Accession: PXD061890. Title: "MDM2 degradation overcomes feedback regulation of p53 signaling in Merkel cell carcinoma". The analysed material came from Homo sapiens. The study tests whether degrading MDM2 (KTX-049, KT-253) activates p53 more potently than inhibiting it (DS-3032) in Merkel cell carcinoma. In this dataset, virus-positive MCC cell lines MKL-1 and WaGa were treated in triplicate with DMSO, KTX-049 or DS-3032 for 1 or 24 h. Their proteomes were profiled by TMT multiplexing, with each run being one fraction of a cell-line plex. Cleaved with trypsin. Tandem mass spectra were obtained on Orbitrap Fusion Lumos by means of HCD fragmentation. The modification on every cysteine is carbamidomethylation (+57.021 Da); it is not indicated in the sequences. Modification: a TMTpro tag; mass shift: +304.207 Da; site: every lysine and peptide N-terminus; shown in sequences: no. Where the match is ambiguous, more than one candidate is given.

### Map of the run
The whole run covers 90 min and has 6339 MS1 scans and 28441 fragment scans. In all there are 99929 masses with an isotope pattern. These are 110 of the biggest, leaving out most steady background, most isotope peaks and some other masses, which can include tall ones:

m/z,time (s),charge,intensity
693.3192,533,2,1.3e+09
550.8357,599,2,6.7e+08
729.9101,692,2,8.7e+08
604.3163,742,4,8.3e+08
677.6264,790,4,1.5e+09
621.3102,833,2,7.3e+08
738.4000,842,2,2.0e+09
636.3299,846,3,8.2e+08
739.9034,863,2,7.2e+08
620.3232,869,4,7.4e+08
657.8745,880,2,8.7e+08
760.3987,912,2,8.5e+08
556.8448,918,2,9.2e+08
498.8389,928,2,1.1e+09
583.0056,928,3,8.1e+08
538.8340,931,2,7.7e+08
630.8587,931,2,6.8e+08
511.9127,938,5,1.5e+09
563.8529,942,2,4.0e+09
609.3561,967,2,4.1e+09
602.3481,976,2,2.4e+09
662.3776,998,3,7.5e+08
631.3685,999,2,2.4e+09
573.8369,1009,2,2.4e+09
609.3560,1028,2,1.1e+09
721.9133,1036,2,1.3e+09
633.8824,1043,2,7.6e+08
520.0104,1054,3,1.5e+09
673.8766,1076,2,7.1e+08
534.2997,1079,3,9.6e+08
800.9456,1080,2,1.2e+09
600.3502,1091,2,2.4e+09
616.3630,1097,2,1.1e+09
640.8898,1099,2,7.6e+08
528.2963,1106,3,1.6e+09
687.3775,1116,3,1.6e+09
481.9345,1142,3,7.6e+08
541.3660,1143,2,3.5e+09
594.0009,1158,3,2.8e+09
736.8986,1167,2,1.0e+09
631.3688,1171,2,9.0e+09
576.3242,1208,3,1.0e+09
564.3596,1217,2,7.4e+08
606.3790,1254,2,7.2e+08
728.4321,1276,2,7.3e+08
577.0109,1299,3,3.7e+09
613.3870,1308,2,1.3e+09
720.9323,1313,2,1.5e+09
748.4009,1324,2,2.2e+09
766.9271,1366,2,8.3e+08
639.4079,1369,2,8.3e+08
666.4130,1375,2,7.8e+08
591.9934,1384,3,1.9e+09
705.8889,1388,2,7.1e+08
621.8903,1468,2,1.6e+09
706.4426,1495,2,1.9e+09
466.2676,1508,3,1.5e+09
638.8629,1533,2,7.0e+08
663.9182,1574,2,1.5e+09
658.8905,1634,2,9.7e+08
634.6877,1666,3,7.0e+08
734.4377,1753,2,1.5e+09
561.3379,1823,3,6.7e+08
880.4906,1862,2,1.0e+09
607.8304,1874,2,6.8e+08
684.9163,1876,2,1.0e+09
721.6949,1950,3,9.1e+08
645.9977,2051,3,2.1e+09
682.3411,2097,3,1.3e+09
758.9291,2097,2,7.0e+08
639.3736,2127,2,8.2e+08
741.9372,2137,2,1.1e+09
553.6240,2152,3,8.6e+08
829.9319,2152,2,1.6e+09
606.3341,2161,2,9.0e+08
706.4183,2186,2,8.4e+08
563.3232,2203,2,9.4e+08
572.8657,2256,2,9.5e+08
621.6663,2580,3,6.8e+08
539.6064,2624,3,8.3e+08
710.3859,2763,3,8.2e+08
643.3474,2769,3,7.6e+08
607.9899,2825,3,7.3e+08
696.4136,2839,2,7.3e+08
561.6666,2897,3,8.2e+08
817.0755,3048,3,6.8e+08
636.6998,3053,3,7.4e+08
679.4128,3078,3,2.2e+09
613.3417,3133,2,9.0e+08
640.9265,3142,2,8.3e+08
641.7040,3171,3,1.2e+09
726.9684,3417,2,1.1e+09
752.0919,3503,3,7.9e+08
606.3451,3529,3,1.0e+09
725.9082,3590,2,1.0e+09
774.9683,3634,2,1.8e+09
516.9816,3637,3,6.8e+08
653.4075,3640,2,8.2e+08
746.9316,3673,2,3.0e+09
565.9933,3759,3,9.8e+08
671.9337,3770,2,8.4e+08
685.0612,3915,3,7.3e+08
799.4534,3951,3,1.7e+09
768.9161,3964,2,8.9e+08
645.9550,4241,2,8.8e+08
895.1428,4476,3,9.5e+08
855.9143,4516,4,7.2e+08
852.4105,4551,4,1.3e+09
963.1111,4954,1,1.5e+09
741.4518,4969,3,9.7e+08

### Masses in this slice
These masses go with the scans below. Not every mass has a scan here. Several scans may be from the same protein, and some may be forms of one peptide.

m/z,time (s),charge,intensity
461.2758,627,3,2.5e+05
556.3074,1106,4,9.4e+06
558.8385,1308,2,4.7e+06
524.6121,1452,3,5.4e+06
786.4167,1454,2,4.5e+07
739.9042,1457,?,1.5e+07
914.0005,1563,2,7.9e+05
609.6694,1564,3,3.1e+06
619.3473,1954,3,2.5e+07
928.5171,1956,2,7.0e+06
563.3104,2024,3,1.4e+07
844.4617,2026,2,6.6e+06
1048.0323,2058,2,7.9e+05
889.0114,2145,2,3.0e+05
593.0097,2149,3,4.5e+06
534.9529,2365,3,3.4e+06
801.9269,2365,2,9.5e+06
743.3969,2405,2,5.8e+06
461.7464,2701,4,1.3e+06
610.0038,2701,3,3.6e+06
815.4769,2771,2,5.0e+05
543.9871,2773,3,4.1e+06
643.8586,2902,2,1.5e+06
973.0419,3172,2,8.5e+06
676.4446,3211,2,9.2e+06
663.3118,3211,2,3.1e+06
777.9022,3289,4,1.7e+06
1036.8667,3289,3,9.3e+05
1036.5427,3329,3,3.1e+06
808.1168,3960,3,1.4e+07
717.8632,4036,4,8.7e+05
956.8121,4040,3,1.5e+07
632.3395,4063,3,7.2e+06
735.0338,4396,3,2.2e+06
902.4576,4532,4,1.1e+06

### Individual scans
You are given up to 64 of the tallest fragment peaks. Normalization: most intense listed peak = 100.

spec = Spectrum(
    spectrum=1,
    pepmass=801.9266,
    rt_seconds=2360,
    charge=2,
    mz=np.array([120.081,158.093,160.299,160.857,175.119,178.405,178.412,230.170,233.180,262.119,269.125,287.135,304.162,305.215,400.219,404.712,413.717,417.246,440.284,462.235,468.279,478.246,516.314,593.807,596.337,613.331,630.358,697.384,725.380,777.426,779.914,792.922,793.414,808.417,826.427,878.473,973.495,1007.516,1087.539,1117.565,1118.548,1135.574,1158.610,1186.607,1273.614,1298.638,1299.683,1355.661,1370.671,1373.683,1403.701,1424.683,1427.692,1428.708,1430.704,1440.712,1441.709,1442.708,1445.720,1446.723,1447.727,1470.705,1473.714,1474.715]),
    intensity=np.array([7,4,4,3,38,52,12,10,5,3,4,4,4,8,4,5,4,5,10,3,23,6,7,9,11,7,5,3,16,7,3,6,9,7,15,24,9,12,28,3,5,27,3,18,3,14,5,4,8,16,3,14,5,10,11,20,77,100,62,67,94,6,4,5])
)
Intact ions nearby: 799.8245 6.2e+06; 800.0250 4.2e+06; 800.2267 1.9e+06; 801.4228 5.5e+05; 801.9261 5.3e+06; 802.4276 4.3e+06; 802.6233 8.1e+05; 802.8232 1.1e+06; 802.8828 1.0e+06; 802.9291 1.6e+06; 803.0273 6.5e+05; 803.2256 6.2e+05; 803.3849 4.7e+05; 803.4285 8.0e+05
Fragment matches: 175.119 is y1, 304.162 is y2, 417.246 is y3, 516.314 is y4, 630.358 is y5, 777.426 is y6, 878.473 is y7, 1007.516 is y8, 1135.574 is y9, 468.279 is b1, 596.337 is b2, 725.380 is b3, 826.427 is b4, 973.495 is b5, 1087.539 is b6, 1186.607 is b7, 1299.683 is b8, 158.093 is y1-NH3, 287.135 is y2-NH3, 400.219 is y3-NH3, 613.331 is y5-NH3, 1117.565 is y9-H2O, 1118.548 is y9-NH3, 808.417 is b4-H2O, 440.284 is a1, 697.384 is a3, 1158.610 is a7, 792.922 is parent-H2O 2+, 793.414 is parent-NH3 2+, 462.235 is int TFNV, 120.081 is imm. F, 305.215 is whole tag
Sequences that fit:
1. YQETFNVIER: confident, 99%
From: Delta(3,5)-Delta(2,4)-dienoyl-CoA isomerase, mitochondrial (ECH1, Q13011)

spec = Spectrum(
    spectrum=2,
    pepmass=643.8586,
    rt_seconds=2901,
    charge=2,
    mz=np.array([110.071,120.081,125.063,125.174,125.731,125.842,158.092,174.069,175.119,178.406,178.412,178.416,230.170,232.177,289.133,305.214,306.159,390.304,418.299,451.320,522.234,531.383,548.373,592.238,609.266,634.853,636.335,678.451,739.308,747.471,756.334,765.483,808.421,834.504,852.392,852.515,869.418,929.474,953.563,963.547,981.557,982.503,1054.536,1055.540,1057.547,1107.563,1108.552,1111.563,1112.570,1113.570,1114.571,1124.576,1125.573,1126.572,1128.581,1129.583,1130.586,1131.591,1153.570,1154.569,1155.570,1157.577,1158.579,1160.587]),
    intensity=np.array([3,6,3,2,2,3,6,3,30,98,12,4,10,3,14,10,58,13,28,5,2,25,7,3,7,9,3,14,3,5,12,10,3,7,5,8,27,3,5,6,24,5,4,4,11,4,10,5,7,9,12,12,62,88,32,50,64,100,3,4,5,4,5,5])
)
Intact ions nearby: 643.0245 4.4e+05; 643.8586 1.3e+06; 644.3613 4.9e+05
Fragment matches: 175.119 is y1, 306.159 is y2, 522.234 is y4, 609.266 is y5, 756.334 is y6, 869.418 is y7, 418.299 is b1, 531.383 is b2, 678.451 is b3, 765.483 is b4, 852.515 is b5, 981.557 is b6, 158.092 is y1-NH3, 289.133 is y2-NH3, 592.238 is y5-NH3, 739.308 is y6-NH3, 852.392 is y7-NH3, 747.471 is b4-H2O, 834.504 is b5-H2O, 963.547 is b6-H2O, 390.304 is a1, 953.563 is a6, 634.853 is parent-H2O 2+, 120.081 is imm. F, 305.214 is whole tag
Sequences that fit:
1. ILFSSEMR: confident, 99%
From: Protein polybromo-1 (PBRM1, Q86U86)

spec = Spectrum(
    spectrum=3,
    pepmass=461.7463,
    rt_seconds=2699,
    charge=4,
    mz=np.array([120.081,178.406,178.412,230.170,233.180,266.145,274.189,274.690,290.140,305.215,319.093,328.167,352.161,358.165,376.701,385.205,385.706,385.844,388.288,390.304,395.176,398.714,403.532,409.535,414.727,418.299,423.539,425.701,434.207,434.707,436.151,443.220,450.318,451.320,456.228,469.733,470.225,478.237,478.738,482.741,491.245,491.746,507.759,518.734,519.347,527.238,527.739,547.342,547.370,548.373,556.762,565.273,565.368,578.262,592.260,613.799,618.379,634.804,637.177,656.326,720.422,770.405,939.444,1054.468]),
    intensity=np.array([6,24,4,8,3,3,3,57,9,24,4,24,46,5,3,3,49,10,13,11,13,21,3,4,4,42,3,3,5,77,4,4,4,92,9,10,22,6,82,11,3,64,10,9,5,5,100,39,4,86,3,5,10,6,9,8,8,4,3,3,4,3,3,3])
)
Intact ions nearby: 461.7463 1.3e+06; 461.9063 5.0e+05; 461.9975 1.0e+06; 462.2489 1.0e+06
Fragment matches: 451.320 is y1, 548.373 is y2, 274.690 is y2 2+, 565.273 is y7 2+, 613.799 is y8 2+, 418.299 is b1, 547.342 is b2, 618.379 is b3, 939.444 is b6, 1054.468 is b7, 556.762 is y7-NH3 2+, 390.304 is a1, 519.347 is a2, 305.215 is whole tag
Sequences that fit:
1. LEAPDADELPK with a calcium ion in place of two protons (+37.947 Da); the site is not settled: probable, 90%
From: Aconitate hydratase, mitochondrial (ACO2, Q99798)

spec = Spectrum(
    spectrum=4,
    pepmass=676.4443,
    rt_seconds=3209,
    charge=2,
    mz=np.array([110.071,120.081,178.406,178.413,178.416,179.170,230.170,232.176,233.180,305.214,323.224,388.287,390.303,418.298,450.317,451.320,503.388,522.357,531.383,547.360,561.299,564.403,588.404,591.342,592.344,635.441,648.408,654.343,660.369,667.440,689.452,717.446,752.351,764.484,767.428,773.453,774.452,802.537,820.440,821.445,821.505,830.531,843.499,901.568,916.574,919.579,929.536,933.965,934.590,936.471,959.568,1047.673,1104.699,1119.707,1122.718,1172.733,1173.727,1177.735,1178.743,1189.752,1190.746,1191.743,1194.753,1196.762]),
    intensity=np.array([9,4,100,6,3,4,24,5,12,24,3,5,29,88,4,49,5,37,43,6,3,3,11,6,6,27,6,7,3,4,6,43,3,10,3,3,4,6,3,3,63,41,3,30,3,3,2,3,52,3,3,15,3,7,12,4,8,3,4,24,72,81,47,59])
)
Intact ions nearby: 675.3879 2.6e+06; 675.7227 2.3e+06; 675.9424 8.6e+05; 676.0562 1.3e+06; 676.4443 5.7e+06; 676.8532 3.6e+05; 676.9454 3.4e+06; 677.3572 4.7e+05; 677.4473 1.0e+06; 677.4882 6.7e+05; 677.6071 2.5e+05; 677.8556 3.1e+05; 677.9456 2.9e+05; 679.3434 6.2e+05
Fragment matches: 451.320 is y1, 522.357 is y2, 635.441 is y3, 764.484 is y4, 821.505 is y5, 934.590 is y6, 418.298 is b1, 531.383 is b2, 588.404 is b3, 717.446 is b4, 830.531 is b5, 901.568 is b6, 916.574 is y6-H2O, 390.303 is a1, 503.388 is a2, 689.452 is a4, 802.537 is a5, 667.440 is parent-H2O 2+, 305.214 is whole tag
Sequences that fit:
1. LIGELAK: confident, 99%
From: Protein S100-A13 (S100A13, Q99584)

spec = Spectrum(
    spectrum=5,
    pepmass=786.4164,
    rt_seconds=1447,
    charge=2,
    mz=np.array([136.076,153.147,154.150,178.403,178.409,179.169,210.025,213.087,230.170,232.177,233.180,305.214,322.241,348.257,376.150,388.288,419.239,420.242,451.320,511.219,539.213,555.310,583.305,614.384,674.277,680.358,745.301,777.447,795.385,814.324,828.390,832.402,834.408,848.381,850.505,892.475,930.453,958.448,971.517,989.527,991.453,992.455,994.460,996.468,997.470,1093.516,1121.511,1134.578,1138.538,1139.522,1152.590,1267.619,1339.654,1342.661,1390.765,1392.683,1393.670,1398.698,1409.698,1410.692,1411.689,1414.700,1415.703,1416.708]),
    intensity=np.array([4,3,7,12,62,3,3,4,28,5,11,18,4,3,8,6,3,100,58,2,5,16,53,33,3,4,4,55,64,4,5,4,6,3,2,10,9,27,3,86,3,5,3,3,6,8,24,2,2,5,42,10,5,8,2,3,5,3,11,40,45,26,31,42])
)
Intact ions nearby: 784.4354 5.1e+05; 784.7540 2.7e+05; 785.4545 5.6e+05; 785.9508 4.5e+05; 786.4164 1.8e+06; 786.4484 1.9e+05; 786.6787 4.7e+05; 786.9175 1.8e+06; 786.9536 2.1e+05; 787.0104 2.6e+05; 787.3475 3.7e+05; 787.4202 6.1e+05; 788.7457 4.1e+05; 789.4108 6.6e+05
Fragment matches: 451.320 is y1, 614.384 is y2, 777.447 is y3, 892.475 is y4, 989.527 is y5, 1152.590 is y6, 420.242 is b1, 583.305 is b2, 680.358 is b3, 795.385 is b4, 958.448 is b5, 1121.511 is b6, 971.517 is y5-H2O, 1134.578 is y6-H2O, 555.310 is a2, 930.453 is a5, 1093.516 is a6, 213.087 is int PD, 376.150 is int YPD, 539.213 is int YPDY, 136.076 is imm. Y, 305.214 is whole tag
Sequences that fit:
1. DYPDYYK: confident, 99%
From: Protein polybromo-1 (PBRM1, Q86U86)

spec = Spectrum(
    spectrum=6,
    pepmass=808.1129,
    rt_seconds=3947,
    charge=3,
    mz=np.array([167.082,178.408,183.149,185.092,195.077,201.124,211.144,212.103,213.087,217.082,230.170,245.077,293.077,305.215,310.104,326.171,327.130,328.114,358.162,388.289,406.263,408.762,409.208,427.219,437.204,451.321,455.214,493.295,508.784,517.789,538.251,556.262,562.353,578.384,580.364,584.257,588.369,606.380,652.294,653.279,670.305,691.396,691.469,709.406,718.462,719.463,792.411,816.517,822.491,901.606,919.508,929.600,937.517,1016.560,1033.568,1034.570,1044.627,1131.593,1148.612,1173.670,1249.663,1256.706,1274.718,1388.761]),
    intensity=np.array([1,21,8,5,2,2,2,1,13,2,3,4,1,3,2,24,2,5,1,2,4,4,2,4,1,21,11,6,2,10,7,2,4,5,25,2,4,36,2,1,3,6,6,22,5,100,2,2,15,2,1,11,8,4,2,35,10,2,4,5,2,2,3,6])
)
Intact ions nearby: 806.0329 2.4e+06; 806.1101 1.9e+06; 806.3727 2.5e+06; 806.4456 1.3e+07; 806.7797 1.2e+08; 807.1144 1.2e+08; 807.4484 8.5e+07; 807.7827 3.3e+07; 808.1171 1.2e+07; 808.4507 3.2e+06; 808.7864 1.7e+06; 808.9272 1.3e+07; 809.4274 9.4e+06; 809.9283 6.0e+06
Fragment matches: 451.321 is y1, 580.364 is y2, 709.406 is y3, 822.491 is y4, 937.517 is y5, 1034.570 is y6, 517.789 is y6 2+, 1148.612 is y7, 1249.663 is y8, 406.263 is b1, 493.295 is b2, 606.380 is b3, 719.463 is b4, 816.517 is b5, 929.600 is b6, 1044.627 is b7, 1173.670 is b8, 1274.718 is b9, 1388.761 is b10, 562.353 is y2-H2O, 691.396 is y3-H2O, 919.508 is y5-H2O, 1016.560 is y6-H2O, 508.784 is y6-H2O 2+, 1131.593 is y7-NH3, 588.369 is b3-H2O, 1256.706 is b9-H2O, 578.384 is a3, 691.469 is a4, 901.606 is a6, 183.149 is int LP-CO, 185.092 is int PD-CO, 201.124 is int SL, 211.144 is int LP, 212.103 is int NP, 213.087 is int PD, 217.082 is int DE-CO, 245.077 is int DE, 326.171 is int PID, 327.130 is int NPD, 358.162 is int IDE, 455.214 is int PIDE, 556.262 is int PIDET, 584.257 is int PDLEE, 670.305 is int PIDETN, 305.215 is whole tag
Sequences that fit:
1. TSLLPIDETNPDLEEK: confident, 99%
From: Activating transcription factor 7-interacting protein 1 (ATF7IP, Q6VMQ6)

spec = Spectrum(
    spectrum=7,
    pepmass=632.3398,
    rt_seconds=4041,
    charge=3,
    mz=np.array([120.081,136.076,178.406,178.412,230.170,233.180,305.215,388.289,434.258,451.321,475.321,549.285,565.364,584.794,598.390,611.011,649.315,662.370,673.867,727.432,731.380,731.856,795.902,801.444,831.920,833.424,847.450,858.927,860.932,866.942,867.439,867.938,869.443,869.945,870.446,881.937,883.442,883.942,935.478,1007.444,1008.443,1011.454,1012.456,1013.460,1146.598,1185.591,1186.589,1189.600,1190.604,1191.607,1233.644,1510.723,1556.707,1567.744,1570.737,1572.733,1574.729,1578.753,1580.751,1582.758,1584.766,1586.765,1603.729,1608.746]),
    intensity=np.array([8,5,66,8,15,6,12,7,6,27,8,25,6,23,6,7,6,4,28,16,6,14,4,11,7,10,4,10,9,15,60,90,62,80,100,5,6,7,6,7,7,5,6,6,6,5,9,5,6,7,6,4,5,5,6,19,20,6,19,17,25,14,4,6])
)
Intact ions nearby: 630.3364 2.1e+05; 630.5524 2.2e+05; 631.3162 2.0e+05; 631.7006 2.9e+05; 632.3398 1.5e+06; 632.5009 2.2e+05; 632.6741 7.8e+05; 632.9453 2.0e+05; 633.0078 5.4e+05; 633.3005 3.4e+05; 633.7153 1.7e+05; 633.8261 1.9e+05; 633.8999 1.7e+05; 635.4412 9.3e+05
Fragment matches: 451.321 is y1, 598.390 is y2, 727.432 is y3, 935.478 is y5, 1233.644 is y8, 673.867 is y9 2+, 731.380 is y10 2+, 434.258 is b1, 549.285 is b2, 662.370 is b3, 847.450 is b5, 120.081 is imm. F, 305.215 is whole tag
Sequences that fit:
1. EDIANLADEFK + a sodium ion in place of a proton (+21.982 Da) (site open): possible, 40%
From: Aconitate hydratase, mitochondrial (ACO2, Q99798), if the peptide is right

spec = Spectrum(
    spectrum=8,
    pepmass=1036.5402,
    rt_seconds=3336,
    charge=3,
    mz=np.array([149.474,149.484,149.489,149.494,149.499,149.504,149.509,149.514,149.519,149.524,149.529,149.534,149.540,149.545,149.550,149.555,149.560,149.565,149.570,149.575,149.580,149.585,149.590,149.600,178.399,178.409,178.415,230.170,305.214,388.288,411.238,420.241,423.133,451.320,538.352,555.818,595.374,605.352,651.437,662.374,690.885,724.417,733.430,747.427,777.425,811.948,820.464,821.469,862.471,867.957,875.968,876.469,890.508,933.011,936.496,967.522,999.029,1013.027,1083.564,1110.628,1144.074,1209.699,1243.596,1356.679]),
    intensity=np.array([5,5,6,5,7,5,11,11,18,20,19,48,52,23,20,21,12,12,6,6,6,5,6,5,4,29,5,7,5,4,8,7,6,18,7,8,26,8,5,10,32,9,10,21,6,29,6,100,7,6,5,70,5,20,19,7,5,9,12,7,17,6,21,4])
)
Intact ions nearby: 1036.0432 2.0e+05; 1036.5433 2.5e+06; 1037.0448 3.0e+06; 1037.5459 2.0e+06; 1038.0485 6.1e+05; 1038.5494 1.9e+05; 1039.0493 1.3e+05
Fragment matches: 451.320 is y1, 538.352 is y2, 595.374 is y3, 724.417 is y4, 821.469 is y5, 411.238 is y5 2+, 936.496 is y6, 1083.564 is y7, 1243.596 is y8, 1356.679 is y9, 420.241 is b1, 1110.628 is b4, 555.818 is b4 2+, 1209.699 is b5, 605.352 is b5 2+, 662.374 is b6 2+, 690.885 is b7 2+, 747.427 is b8 2+, 811.948 is b9 2+, 876.469 is b10 2+, 933.011 is b11 2+, 1013.027 is b12 2+, 1144.074 is b14 2+, 867.957 is b10-NH3 2+, 423.133 is int CFD, 305.214 is whole tag
Sequences that fit:
1. DKEEVNGIEEICFDPEGSK: confident, 99%
From: Activating transcription factor 7-interacting protein 1 (ATF7IP, Q6VMQ6)

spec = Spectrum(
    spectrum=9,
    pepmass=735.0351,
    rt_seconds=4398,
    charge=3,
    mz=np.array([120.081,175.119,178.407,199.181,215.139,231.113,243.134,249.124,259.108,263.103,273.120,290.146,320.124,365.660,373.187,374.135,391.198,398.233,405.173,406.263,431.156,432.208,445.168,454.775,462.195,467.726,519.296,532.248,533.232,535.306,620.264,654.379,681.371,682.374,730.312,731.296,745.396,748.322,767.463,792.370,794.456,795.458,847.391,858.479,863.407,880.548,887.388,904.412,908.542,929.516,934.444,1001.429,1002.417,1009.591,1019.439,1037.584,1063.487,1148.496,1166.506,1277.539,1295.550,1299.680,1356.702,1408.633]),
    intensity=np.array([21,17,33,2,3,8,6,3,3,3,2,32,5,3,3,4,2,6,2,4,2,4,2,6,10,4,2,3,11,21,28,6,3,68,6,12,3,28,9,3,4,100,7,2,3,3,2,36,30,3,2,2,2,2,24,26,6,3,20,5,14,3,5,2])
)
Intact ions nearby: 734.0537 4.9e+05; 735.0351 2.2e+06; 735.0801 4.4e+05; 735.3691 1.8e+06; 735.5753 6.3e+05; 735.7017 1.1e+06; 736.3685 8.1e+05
Fragment matches: 175.119 is y1, 290.146 is y2, 405.173 is y3, 462.195 is y4, 533.232 is y5, 620.264 is y6, 748.322 is y7, 847.391 is y8, 904.412 is y9, 1019.439 is y10, 1166.506 is y11, 1295.550 is y12, 1408.633 is y13, 406.263 is b1, 535.306 is b2, 682.374 is b3, 795.458 is b4, 908.542 is b5, 1037.584 is b6, 1299.680 is b8, 1356.702 is b9, 273.120 is y2-NH3, 445.168 is y4-NH3, 730.312 is y7-H2O, 731.296 is y7-NH3, 365.660 is y7-H2O 2+, 887.388 is y9-NH3, 1001.429 is y10-H2O, 1002.417 is y10-NH3, 1148.496 is y11-H2O, 1277.539 is y12-H2O, 654.379 is a3, 767.463 is a4, 880.548 is a5, 1009.591 is a6, 215.139 is int IE-CO, 243.134 is int IE, 263.103 is int FD, 320.124 is int FDG, 120.081 is imm. F
Sequences that fit:
1. TEFLIEFDGVQSAGDDR: confident, 99%
From: Spastin (SPAST, Q9UBP0)

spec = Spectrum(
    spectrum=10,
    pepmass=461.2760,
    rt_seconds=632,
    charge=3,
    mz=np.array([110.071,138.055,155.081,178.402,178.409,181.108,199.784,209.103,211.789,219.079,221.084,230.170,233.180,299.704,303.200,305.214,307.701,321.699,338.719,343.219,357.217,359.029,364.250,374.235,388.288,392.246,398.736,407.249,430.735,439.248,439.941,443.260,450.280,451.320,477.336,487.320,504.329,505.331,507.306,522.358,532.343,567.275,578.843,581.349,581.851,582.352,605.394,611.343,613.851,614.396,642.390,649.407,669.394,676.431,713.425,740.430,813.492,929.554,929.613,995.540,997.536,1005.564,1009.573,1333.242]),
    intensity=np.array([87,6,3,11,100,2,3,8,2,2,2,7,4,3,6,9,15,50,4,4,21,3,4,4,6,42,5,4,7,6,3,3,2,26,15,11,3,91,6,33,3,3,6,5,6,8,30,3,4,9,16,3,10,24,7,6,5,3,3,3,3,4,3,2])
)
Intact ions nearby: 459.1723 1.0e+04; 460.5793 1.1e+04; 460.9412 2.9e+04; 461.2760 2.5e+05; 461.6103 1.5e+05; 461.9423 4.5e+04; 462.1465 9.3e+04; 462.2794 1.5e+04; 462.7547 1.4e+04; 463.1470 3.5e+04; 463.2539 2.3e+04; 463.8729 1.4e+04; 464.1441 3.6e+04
Fragment matches: 451.320 is y1, 522.358 is y2, 669.394 is y3, 740.430 is y4, 439.248 is y5 2+, 392.246 is b1, 505.331 is b2, 642.390 is b3, 321.699 is b3 2+, 713.425 is b4, 357.217 is b4 2+, 430.735 is b5 2+, 605.394 is y3-CH4SO, 676.431 is y4-CH4SO, 813.492 is y5-CH4SO, 407.249 is y5-CH4SO 2+, 487.320 is b2-H2O, 364.250 is a1, 477.336 is a2, 614.396 is a3, 439.941 is parent-CH4SO 3+, 181.108 is int HA-CO, 209.103 is int HA, 219.079 is int AM(+15.99), 110.071 is imm. H, 305.214 is whole tag
Sequences that fit:
1. SIHAM(+15.99)AK: confident, 99%
From: Protein polybromo-1 (PBRM1, Q86U86)

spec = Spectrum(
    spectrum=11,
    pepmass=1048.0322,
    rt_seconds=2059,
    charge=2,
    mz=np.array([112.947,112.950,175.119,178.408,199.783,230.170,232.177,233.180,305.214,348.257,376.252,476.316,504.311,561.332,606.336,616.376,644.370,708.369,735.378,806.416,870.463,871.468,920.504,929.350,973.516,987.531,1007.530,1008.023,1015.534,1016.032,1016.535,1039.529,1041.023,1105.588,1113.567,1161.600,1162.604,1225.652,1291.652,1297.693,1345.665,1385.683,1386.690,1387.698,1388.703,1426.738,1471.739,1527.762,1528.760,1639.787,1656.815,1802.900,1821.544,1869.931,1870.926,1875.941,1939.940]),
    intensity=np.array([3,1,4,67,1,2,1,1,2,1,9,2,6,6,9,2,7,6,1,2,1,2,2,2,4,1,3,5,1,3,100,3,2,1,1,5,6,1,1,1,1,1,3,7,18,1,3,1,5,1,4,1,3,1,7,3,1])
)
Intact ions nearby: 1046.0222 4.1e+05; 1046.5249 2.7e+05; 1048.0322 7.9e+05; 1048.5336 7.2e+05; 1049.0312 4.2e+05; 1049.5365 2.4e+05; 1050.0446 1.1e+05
Fragment matches: 175.119 is y1, 606.336 is y5, 735.378 is y6, 806.416 is y7, 1161.600 is y12, 1387.698 is y14, 376.252 is b1, 504.311 is b2, 561.332 is b3, 708.369 is b4, 973.516 is y9-NH3, 1527.762 is y16-CH4SO, 644.370 is b4-CH4SO, 870.463 is b6-CH4SO, 1225.652 is b11-CH4SO, 348.257 is a1, 476.316 is a2, 1016.032 is parent-CH4SO 2+, 305.214 is whole tag, 1162.604 is y12 isotope
Sequences that fit:
1. AQGM(+15.99)PEGGGALAEGFQVR: confident, 99%
From: Mitofusin-2 (MFN2, O95140)

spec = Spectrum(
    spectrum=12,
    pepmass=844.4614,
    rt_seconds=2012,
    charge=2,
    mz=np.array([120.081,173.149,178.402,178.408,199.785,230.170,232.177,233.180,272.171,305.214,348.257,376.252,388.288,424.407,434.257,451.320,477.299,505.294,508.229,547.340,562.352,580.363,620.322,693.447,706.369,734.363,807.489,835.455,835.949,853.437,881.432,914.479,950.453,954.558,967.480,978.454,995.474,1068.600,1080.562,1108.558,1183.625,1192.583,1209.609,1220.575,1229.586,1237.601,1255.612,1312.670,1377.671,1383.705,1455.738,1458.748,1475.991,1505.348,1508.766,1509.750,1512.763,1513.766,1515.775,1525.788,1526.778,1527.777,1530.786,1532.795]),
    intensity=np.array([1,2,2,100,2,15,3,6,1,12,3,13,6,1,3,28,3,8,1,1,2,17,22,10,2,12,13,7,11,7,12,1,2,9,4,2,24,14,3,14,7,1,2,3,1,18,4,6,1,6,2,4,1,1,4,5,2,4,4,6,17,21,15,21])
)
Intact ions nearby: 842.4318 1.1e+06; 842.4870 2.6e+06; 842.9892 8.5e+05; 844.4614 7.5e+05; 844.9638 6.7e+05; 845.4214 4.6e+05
Fragment matches: 451.320 is y1, 580.363 is y2, 693.447 is y3, 807.489 is y4, 954.558 is y5, 1068.600 is y6, 1183.625 is y7, 1312.670 is y8, 376.252 is b1, 505.294 is b2, 620.322 is b3, 734.363 is b4, 881.432 is b5, 995.474 is b6, 1108.558 is b7, 1237.601 is b8, 562.352 is y2-H2O, 978.454 is b6-NH3, 1220.575 is b8-NH3, 348.257 is a1, 477.299 is a2, 706.369 is a4, 853.437 is a5, 967.480 is a6, 1080.562 is a7, 1209.609 is a8, 835.455 is parent-H2O 2+, 835.949 is parent-NH3 2+, 120.081 is imm. F, 305.214 is whole tag
Sequences that fit:
1. AEDNFNLEK: confident, 99%
From: Protein polybromo-1 (PBRM1, Q86U86)

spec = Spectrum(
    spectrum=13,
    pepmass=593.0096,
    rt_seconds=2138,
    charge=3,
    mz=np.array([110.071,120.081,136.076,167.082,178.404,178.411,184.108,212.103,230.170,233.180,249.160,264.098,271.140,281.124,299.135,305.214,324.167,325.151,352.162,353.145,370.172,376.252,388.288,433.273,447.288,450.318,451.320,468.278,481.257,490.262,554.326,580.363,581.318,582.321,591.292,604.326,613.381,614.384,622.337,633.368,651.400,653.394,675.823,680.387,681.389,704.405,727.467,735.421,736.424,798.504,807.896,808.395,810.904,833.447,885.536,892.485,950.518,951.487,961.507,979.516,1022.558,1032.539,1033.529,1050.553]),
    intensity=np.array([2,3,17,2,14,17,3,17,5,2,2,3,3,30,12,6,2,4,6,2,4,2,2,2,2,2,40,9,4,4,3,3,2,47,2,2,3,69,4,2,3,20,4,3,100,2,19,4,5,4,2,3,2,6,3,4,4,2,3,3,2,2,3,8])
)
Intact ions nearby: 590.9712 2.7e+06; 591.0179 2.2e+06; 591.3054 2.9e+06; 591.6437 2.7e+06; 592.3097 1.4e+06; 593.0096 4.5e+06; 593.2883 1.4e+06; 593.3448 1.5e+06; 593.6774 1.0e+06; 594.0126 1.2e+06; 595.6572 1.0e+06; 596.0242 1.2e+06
Fragment matches: 451.320 is y1, 614.384 is y2, 727.467 is y3, 798.504 is y4, 885.536 is y5, 468.278 is b1, 582.321 is b2, 681.389 is b3, 892.485 is b5, 979.516 is b6, 1050.553 is b7, 961.507 is b6-H2O, 1032.539 is b7-H2O, 1033.529 is b7-NH3, 554.326 is a2, 653.394 is a3, 1022.558 is a7, 184.108 is int PN-CO, 212.103 is int PN, 281.124 is int PNS-H2O, 299.135 is int PNS, 370.172 is int PNSA, 136.076 is imm. Y, 305.214 is whole tag
Sequences that fit:
1. YNVPNSAIYK: confident, 99%
From: Protein polybromo-1 (PBRM1, Q86U86)

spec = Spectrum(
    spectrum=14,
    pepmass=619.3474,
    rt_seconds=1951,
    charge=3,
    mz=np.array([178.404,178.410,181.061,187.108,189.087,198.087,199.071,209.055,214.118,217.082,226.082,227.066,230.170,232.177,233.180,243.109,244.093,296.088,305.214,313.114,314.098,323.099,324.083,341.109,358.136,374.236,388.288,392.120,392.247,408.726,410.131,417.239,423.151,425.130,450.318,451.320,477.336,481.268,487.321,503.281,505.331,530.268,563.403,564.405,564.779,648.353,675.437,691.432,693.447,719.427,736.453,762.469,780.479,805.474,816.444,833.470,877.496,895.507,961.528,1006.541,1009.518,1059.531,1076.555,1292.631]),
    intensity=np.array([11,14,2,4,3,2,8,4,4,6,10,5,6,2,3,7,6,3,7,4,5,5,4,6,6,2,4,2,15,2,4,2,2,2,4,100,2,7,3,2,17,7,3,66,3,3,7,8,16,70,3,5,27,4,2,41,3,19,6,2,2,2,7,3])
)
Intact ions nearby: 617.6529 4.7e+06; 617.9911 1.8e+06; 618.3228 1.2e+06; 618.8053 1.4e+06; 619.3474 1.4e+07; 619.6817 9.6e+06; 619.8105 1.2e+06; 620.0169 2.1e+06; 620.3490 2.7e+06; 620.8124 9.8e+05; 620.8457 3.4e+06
Fragment matches: 451.320 is y1, 564.405 is y2, 693.447 is y3, 780.479 is y4, 895.507 is y5, 392.247 is b1, 505.331 is b2, 719.427 is b4, 833.470 is b5, 961.528 is b6, 1076.555 is b7, 1292.631 is b9, 675.437 is y3-H2O, 762.469 is y4-H2O, 877.496 is y5-H2O, 1006.541 is y6-NH3, 503.281 is y6-H2O 2+, 487.321 is b2-H2O, 816.444 is b5-NH3, 1059.531 is b7-NH3, 477.336 is a2, 691.432 is a4, 805.474 is a5, 189.087 is int SE-CO, 199.071 is int SE-H2O, 214.118 is int VN, 217.082 is int SE, 243.109 is int NQ, 244.093 is int QD, 358.136 is int NQD, 305.214 is whole tag
Sequences that fit:
1. SLDVNQDSELK: confident, 99%
From: Protein S100-A13 (S100A13, Q99584)

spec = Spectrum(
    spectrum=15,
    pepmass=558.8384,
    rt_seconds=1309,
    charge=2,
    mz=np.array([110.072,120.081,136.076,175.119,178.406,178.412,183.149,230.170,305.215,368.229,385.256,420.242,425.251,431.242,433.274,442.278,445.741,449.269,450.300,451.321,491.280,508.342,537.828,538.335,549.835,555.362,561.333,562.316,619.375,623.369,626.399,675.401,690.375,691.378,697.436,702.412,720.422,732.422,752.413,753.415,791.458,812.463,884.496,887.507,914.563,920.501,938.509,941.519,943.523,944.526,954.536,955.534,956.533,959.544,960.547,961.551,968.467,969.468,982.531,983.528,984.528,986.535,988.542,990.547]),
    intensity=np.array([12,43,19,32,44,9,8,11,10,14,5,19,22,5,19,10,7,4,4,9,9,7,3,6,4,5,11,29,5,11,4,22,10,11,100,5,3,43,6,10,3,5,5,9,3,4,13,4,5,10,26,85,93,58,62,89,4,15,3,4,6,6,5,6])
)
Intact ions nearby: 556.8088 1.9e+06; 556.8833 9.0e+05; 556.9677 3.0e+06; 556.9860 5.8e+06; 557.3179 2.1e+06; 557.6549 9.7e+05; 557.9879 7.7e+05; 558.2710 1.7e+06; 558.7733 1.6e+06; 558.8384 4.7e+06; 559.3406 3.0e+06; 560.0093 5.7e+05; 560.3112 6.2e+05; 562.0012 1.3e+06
Fragment matches: 175.119 is y1, 385.256 is y3, 442.278 is y4, 555.362 is y5, 626.399 is y6, 697.436 is y7, 420.242 is b1, 491.280 is b2, 562.316 is b3, 675.401 is b4, 732.422 is b5, 368.229 is y3-NH3, 425.251 is y4-NH3, 538.335 is y5-NH3, 549.835 is parent-H2O 2+, 305.215 is whole tag
Sequences that fit:
1. DAALGPIR: confident, 99%
From: Spastin (SPAST, Q9UBP0)

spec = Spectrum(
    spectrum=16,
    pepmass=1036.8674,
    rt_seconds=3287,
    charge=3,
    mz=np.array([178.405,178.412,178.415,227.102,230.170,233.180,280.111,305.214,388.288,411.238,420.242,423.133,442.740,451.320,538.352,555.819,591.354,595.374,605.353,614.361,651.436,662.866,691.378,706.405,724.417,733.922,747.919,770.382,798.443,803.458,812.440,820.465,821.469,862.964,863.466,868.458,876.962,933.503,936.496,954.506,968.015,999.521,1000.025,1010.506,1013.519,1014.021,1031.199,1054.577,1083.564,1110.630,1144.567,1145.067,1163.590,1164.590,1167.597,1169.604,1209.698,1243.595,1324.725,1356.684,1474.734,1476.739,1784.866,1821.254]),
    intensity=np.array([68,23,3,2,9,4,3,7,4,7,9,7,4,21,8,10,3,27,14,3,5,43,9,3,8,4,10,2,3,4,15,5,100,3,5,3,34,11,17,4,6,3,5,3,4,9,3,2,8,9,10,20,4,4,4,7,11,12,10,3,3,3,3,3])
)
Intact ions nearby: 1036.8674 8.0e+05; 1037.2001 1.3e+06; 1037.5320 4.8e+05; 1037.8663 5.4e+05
Against scan 8, this peptide measures about 0.98 Da heavier. The peaks in common include scan 8's y3, y4, y5, y5 2+, y6, y7, y8 and y9. Moved by the same mass, divided by the ion's charge: that scan's b6 2+ to 662.866, b7 2+ to 691.378, b8 2+ to 747.919, b9 2+ to 812.440, b10 2+ to 876.962.
Fragment matches: 451.320 is y1, 538.352 is y2, 595.374 is y3, 724.417 is y4, 821.469 is y5, 411.238 is y5 2+, 936.496 is y6, 1083.564 is y7, 1243.595 is y8, 1356.684 is y9, 1784.866 is y13, 420.242 is b1, 1110.630 is b4, 555.819 is b4 2+, 1209.698 is b5, 605.353 is b5 2+, 1324.725 is b6, 662.866 is b6 2+, 691.378 is b7 2+, 747.919 is b8 2+, 812.440 is b9 2+, 876.962 is b10 2+, 933.503 is b11 2+, 1013.519 is b12 2+, 1144.567 is b14 2+, 706.405 is y4-H2O, 803.458 is y5-H2O, 1031.199 is parent-NH3 3+, 227.102 is int PE, 423.133 is int CFD, 305.214 is whole tag, 1014.021 is b12 2+ isotope, 1145.067 is b14 2+ isotope
Sequences that fit:
1. DKEEVN(+0.98)GIEEICFDPEGSK: confident, 99%
From: Activating transcription factor 7-interacting protein 1 (ATF7IP, Q6VMQ6)

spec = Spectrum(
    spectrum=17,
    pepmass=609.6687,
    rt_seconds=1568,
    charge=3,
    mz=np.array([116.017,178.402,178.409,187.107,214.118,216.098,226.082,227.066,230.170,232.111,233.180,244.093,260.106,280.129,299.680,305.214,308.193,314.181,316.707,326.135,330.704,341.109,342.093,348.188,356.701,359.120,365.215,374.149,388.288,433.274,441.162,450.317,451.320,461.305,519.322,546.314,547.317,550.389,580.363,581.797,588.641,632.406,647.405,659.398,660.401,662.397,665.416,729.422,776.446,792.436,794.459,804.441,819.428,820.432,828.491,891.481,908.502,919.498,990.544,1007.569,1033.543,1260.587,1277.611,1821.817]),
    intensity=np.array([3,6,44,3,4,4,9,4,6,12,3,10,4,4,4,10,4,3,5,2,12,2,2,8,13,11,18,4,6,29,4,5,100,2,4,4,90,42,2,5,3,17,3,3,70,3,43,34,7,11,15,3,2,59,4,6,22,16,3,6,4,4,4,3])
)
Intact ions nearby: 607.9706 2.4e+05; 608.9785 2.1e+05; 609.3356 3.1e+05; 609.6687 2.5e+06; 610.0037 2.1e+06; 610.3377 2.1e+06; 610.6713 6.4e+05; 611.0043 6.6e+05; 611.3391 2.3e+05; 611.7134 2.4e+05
Fragment matches: 451.320 is y1, 550.389 is y2, 665.416 is y3, 794.459 is y4, 908.502 is y5, 1007.569 is y6, 433.274 is b1, 547.317 is b2, 660.401 is b3, 820.432 is b4, 919.498 is b5, 1033.543 is b6, 1277.611 is b8, 647.405 is y3-H2O, 776.446 is y4-H2O, 891.481 is y5-NH3, 990.544 is y6-NH3, 1260.587 is b8-NH3, 519.322 is a2, 632.406 is a3, 792.436 is a4, 214.118 is int VN, 216.098 is int NE-CO, 226.082 is int NE-H2O, 232.111 is int CV-CO, 244.093 is int NE, 260.106 is int CV, 341.109 is int NED-H2O, 359.120 is int NED, 374.149 is int CVN, 305.214 is whole tag
Sequences that fit:
1. QNLCVNEDVK: confident, 99%
From: ATP-dependent DNA helicase DDX11 (DDX11, Q96FC9)

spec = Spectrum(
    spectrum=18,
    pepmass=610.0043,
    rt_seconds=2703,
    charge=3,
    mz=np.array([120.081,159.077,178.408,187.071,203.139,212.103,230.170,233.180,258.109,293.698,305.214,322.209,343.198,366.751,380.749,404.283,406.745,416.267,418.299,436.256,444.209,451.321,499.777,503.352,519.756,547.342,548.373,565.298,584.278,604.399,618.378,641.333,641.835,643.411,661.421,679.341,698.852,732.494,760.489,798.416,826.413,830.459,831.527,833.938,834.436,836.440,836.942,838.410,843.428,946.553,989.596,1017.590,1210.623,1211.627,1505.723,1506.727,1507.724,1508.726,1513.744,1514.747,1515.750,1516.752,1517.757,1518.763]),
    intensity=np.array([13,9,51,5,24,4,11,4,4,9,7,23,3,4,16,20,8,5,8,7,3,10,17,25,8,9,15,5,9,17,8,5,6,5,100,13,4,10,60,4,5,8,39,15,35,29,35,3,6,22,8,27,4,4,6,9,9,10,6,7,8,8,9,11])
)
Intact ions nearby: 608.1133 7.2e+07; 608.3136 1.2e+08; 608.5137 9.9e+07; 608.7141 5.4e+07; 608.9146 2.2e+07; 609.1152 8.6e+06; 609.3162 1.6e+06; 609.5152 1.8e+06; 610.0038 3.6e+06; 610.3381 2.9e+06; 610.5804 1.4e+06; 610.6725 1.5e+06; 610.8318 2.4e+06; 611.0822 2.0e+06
Fragment matches: 451.321 is y1, 548.373 is y2, 499.777 is y6 2+, 1210.623 is y8, 641.333 is y9 2+, 418.299 is b1, 547.342 is b2, 618.378 is b3, 830.459 is b5, 305.214 is whole tag, 641.835 is y9 2+ isotope, 1211.627 is y8 isotope
Sequences that fit:
1. LEAPDADELPK with a sodium ion in place of a proton (+21.982 Da) (unlocalised): possible, 40%
From: Aconitate hydratase, mitochondrial (ACO2, Q99798), if the peptide is right

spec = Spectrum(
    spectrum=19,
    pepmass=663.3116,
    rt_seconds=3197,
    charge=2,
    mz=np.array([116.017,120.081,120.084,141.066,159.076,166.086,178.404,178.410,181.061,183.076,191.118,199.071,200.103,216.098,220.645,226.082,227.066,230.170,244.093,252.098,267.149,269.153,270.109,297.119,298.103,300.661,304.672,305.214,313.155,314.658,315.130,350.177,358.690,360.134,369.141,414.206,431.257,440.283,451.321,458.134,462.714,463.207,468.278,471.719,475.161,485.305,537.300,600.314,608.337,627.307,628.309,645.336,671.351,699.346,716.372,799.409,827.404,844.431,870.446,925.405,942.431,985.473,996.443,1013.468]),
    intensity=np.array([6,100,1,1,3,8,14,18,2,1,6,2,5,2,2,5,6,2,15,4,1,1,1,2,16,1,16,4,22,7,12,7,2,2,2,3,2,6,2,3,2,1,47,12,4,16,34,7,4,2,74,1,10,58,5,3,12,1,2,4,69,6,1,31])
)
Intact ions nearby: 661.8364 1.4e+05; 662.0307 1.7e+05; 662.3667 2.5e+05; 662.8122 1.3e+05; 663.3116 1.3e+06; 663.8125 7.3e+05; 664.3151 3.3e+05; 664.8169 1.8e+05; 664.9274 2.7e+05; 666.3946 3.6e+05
Fragment matches: 166.086 is y1, 313.155 is y2, 468.278 is b1, 628.309 is b2, 699.346 is b3, 827.404 is b4, 942.431 is b5, 1013.468 is b6, 925.405 is b5-NH3, 996.443 is b6-NH3, 440.283 is a1, 600.314 is a2, 671.351 is a3, 799.409 is a4, 985.473 is a6, 200.103 is int AQ, 216.098 is int QD-CO, 244.093 is int QD, 315.130 is int AQD, 360.134 is int CAQ, 475.161 is int CAQD, 120.081 is imm. F, 305.214 is whole tag
Sequences that fit:
1. YCAQDAFF: confident, 99%
From: Delta(3,5)-Delta(2,4)-dienoyl-CoA isomerase, mitochondrial (ECH1, Q13011)

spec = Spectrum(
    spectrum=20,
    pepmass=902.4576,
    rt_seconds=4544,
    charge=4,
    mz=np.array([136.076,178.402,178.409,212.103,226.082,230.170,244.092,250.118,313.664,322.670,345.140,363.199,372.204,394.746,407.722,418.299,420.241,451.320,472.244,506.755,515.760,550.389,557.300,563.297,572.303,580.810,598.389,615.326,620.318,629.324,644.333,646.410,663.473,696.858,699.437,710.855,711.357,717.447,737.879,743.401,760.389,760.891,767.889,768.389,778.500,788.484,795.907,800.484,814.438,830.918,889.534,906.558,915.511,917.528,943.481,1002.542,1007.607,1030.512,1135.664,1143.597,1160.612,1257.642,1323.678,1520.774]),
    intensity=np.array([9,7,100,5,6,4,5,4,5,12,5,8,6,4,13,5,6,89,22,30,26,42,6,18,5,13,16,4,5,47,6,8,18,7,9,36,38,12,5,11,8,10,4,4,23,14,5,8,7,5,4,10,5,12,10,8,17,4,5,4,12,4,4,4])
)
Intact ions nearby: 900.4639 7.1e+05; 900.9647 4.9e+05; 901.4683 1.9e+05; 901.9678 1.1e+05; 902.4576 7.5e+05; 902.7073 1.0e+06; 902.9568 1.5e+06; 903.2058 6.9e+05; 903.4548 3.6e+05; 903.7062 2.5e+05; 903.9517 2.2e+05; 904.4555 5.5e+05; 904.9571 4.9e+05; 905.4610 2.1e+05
Fragment matches: 451.320 is y1, 550.389 is y2, 663.473 is y3, 778.500 is y4, 906.558 is y5, 1007.607 is y6, 1135.664 is y7, 420.241 is b1, 557.300 is b2, 644.333 is b3, 322.670 is b3 2+, 743.401 is b4, 372.204 is b4 2+, 814.438 is b5, 407.722 is b5 2+, 943.481 is b6, 472.244 is b6 2+, 1030.512 is b7, 515.760 is b7 2+, 1143.597 is b8, 572.303 is b8 2+, 1257.642 is b9, 629.324 is b9 2+, 710.855 is b10 2+, 760.389 is b11 2+, 795.907 is b12 2+, 889.534 is y5-NH3, 313.664 is b3-H2O 2+, 363.199 is b4-H2O 2+, 506.755 is b7-H2O 2+, 563.297 is b8-H2O 2+, 620.318 is b9-H2O 2+, 830.918 is b13-NH3 2+, 244.092 is int QD, 345.140 is int TQD, 136.076 is imm. Y, 711.357 is b10 2+ isotope, 760.891 is b11 2+ isotope
Sequences that fit:
1. DHSVAESLNYVASWNM(+15.99)SM(+15.99)LQTQDLVK: confident, 99%
From: Delta(3,5)-Delta(2,4)-dienoyl-CoA isomerase, mitochondrial (ECH1, Q13011)

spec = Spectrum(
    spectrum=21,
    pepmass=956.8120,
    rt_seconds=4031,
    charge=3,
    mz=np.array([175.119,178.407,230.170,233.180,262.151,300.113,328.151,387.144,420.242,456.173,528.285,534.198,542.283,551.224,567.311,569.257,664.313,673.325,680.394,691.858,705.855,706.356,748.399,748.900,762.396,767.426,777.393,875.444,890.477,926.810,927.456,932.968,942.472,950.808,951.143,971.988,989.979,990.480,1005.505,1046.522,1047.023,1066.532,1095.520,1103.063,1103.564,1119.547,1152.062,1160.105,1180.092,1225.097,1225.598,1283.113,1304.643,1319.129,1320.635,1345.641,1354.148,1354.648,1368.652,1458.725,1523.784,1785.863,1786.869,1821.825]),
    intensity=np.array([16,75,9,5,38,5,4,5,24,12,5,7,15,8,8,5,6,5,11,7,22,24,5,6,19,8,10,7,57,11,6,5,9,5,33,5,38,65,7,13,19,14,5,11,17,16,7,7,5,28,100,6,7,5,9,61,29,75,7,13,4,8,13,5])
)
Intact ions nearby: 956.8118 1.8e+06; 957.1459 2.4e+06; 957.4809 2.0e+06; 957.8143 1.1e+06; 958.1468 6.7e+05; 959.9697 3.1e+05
Fragment matches: 175.119 is y1, 262.151 is y2, 551.224 is y4, 664.313 is y5, 777.393 is y6, 890.477 is y7, 1005.505 is y8, 1119.547 is y9, 1345.641 is y11, 673.325 is y11 2+, 1458.725 is y12, 1785.863 is y15, 1225.097 is y20 2+, 420.242 is b1, 567.311 is b2, 680.394 is b3, 767.426 is b4, 927.456 is b5, 542.283 is b6 2+, 705.855 is b9 2+, 1523.784 is b10, 762.396 is b10 2+, 875.444 is b12 2+, 989.979 is b14 2+, 1046.522 is b15 2+, 1103.063 is b16 2+, 534.198 is y4-NH3, 1066.532 is b6-NH3, 950.808 is parent-H2O 3+, 951.143 is parent-NH3 3+, 328.151 is int PTE, 456.173 is int PEND, 569.257 is int PENDI, 706.356 is b9 2+ isotope, 990.480 is b14 2+ isotope, 1047.023 is b15 2+ isotope, 1103.564 is b16 2+ isotope, 1786.869 is y15 isotope
Sequences that fit:
1. DFLSCRPTEIPENDILLCESR: confident, 99%
From: Protein polybromo-1 (PBRM1, Q86U86)

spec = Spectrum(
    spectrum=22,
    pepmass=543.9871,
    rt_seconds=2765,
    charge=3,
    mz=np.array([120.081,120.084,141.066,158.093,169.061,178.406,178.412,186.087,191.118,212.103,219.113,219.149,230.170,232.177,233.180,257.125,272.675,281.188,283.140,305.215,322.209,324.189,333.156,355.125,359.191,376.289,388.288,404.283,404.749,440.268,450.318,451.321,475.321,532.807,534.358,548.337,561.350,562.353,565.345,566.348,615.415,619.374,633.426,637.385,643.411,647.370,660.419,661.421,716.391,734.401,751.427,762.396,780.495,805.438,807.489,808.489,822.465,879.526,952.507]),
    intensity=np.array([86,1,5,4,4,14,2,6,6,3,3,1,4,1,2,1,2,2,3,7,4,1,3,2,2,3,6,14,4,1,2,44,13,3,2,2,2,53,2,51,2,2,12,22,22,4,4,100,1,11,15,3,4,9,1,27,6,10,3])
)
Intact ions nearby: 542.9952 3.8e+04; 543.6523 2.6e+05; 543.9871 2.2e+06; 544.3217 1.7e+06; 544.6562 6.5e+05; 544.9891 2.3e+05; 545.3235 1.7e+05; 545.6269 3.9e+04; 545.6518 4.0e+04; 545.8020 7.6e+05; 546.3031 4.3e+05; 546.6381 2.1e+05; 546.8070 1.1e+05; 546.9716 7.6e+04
Fragment matches: 451.321 is y1, 566.348 is y2, 637.385 is y3, 751.427 is y4, 822.465 is y5, 404.283 is b1, 475.321 is b2, 562.353 is b3, 661.421 is b4, 808.489 is b5, 879.526 is b6, 548.337 is y2-H2O, 619.374 is y3-H2O, 734.401 is y4-NH3, 805.438 is y5-NH3, 952.507 is y6-NH3, 643.411 is b4-H2O, 376.289 is a1, 534.358 is a3, 633.426 is a4, 780.495 is a5, 158.093 is int AN-CO, 186.087 is int AN, 191.118 is int FA-CO, 219.113 is int FA, 257.125 is int ANA, 333.156 is int FAN, 120.081 is imm. F, 305.215 is whole tag
Sequences that fit:
1. VASVFANADK: confident, 99%
From: Protein polybromo-1 (PBRM1, Q86U86)

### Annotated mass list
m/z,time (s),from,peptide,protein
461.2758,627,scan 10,SIHAM(+15.99)AK,PBRM1
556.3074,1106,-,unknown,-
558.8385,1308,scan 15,DAALGPIR,SPAST
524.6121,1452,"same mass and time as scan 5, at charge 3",DYPDYYK,PBRM1
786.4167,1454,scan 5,DYPDYYK,PBRM1
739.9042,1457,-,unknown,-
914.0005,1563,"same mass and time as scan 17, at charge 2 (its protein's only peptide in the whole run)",QNLCVNEDVK,DDX11 (rests on one peptide)
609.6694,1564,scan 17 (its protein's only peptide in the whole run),QNLCVNEDVK,DDX11 (rests on one peptide)
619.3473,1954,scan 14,SLDVNQDSELK,S100A13
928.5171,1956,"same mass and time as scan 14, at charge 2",SLDVNQDSELK,S100A13
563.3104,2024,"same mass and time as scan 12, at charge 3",AEDNFNLEK,PBRM1
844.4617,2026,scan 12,AEDNFNLEK,PBRM1
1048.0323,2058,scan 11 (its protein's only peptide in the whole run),AQGM(+15.99)PEGGGALAEGFQVR,MFN2 (rests on one peptide)
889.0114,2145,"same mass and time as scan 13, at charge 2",YNVPNSAIYK,PBRM1
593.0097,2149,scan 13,YNVPNSAIYK,PBRM1
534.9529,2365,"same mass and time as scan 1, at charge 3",YQETFNVIER,ECH1
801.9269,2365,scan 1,YQETFNVIER,ECH1
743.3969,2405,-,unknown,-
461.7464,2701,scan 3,LEAPDADELPK + a calcium ion in place of two protons (+37.947 Da) (site open),ACO2
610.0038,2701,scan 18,"LEAPDADELPK plus a sodium ion in place of a proton (+21.982 Da), site not determined (only a guess)","ACO2, if the peptide is right"
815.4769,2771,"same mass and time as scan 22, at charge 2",VASVFANADK,PBRM1
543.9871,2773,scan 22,VASVFANADK,PBRM1
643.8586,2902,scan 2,ILFSSEMR,PBRM1
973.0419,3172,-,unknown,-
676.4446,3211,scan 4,LIGELAK,S100A13
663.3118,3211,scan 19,YCAQDAFF,ECH1
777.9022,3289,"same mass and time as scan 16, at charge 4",DKEEVN(+0.98)GIEEICFDPEGSK,ATF7IP
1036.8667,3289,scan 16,DKEEVN(+0.98)GIEEICFDPEGSK,ATF7IP
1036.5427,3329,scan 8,DKEEVNGIEEICFDPEGSK,ATF7IP
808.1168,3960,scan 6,TSLLPIDETNPDLEEK,ATF7IP
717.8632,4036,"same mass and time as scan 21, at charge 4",DFLSCRPTEIPENDILLCESR,PBRM1
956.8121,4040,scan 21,DFLSCRPTEIPENDILLCESR,PBRM1
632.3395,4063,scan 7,"EDIANLADEFK and a sodium ion in place of a proton (+21.982 Da), position not fixed by the fragments (only a guess)","ACO2, if the peptide is right"
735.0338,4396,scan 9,TEFLIEFDGVQSAGDDR,SPAST
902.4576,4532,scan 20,DHSVAESLNYVASWNM(+15.99)SM(+15.99)LQTQDLVK,ECH1

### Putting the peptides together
- Scans 1, 19 and 20: 3 peptides of Delta(3,5)-Delta(2,4)-dienoyl-CoA isomerase, mitochondrial (ECH1, Q13011). These scans cover residues 149-158, 186-193 and 284-309 of its 328 residues.
- Scans 2, 5, 10, 12, 13, 21 and 22: 7 peptides of Protein polybromo-1 (PBRM1, Q86U86). These scans cover residues 244-250, 462-471, 554-560, 1097-1106, 1121-1129, 1240-1260 and 1387-1394 of its 1689 residues.
- Scans 4 and 14: 2 peptides of Protein S100-A13 (S100A13, Q99584). These scans cover residues 62-72 and 79-85 of its 98 residues.
- Scans 6, 8 and 16: 2 peptides of Activating transcription factor 7-interacting protein 1 (ATF7IP, Q6VMQ6). These scans cover residues 67-85 and 455-470 of its 1270 residues.
- Scans 9 and 15: 2 peptides of Spastin (SPAST, Q9UBP0). These scans cover residues 463-479 and 555-562 of its 616 residues.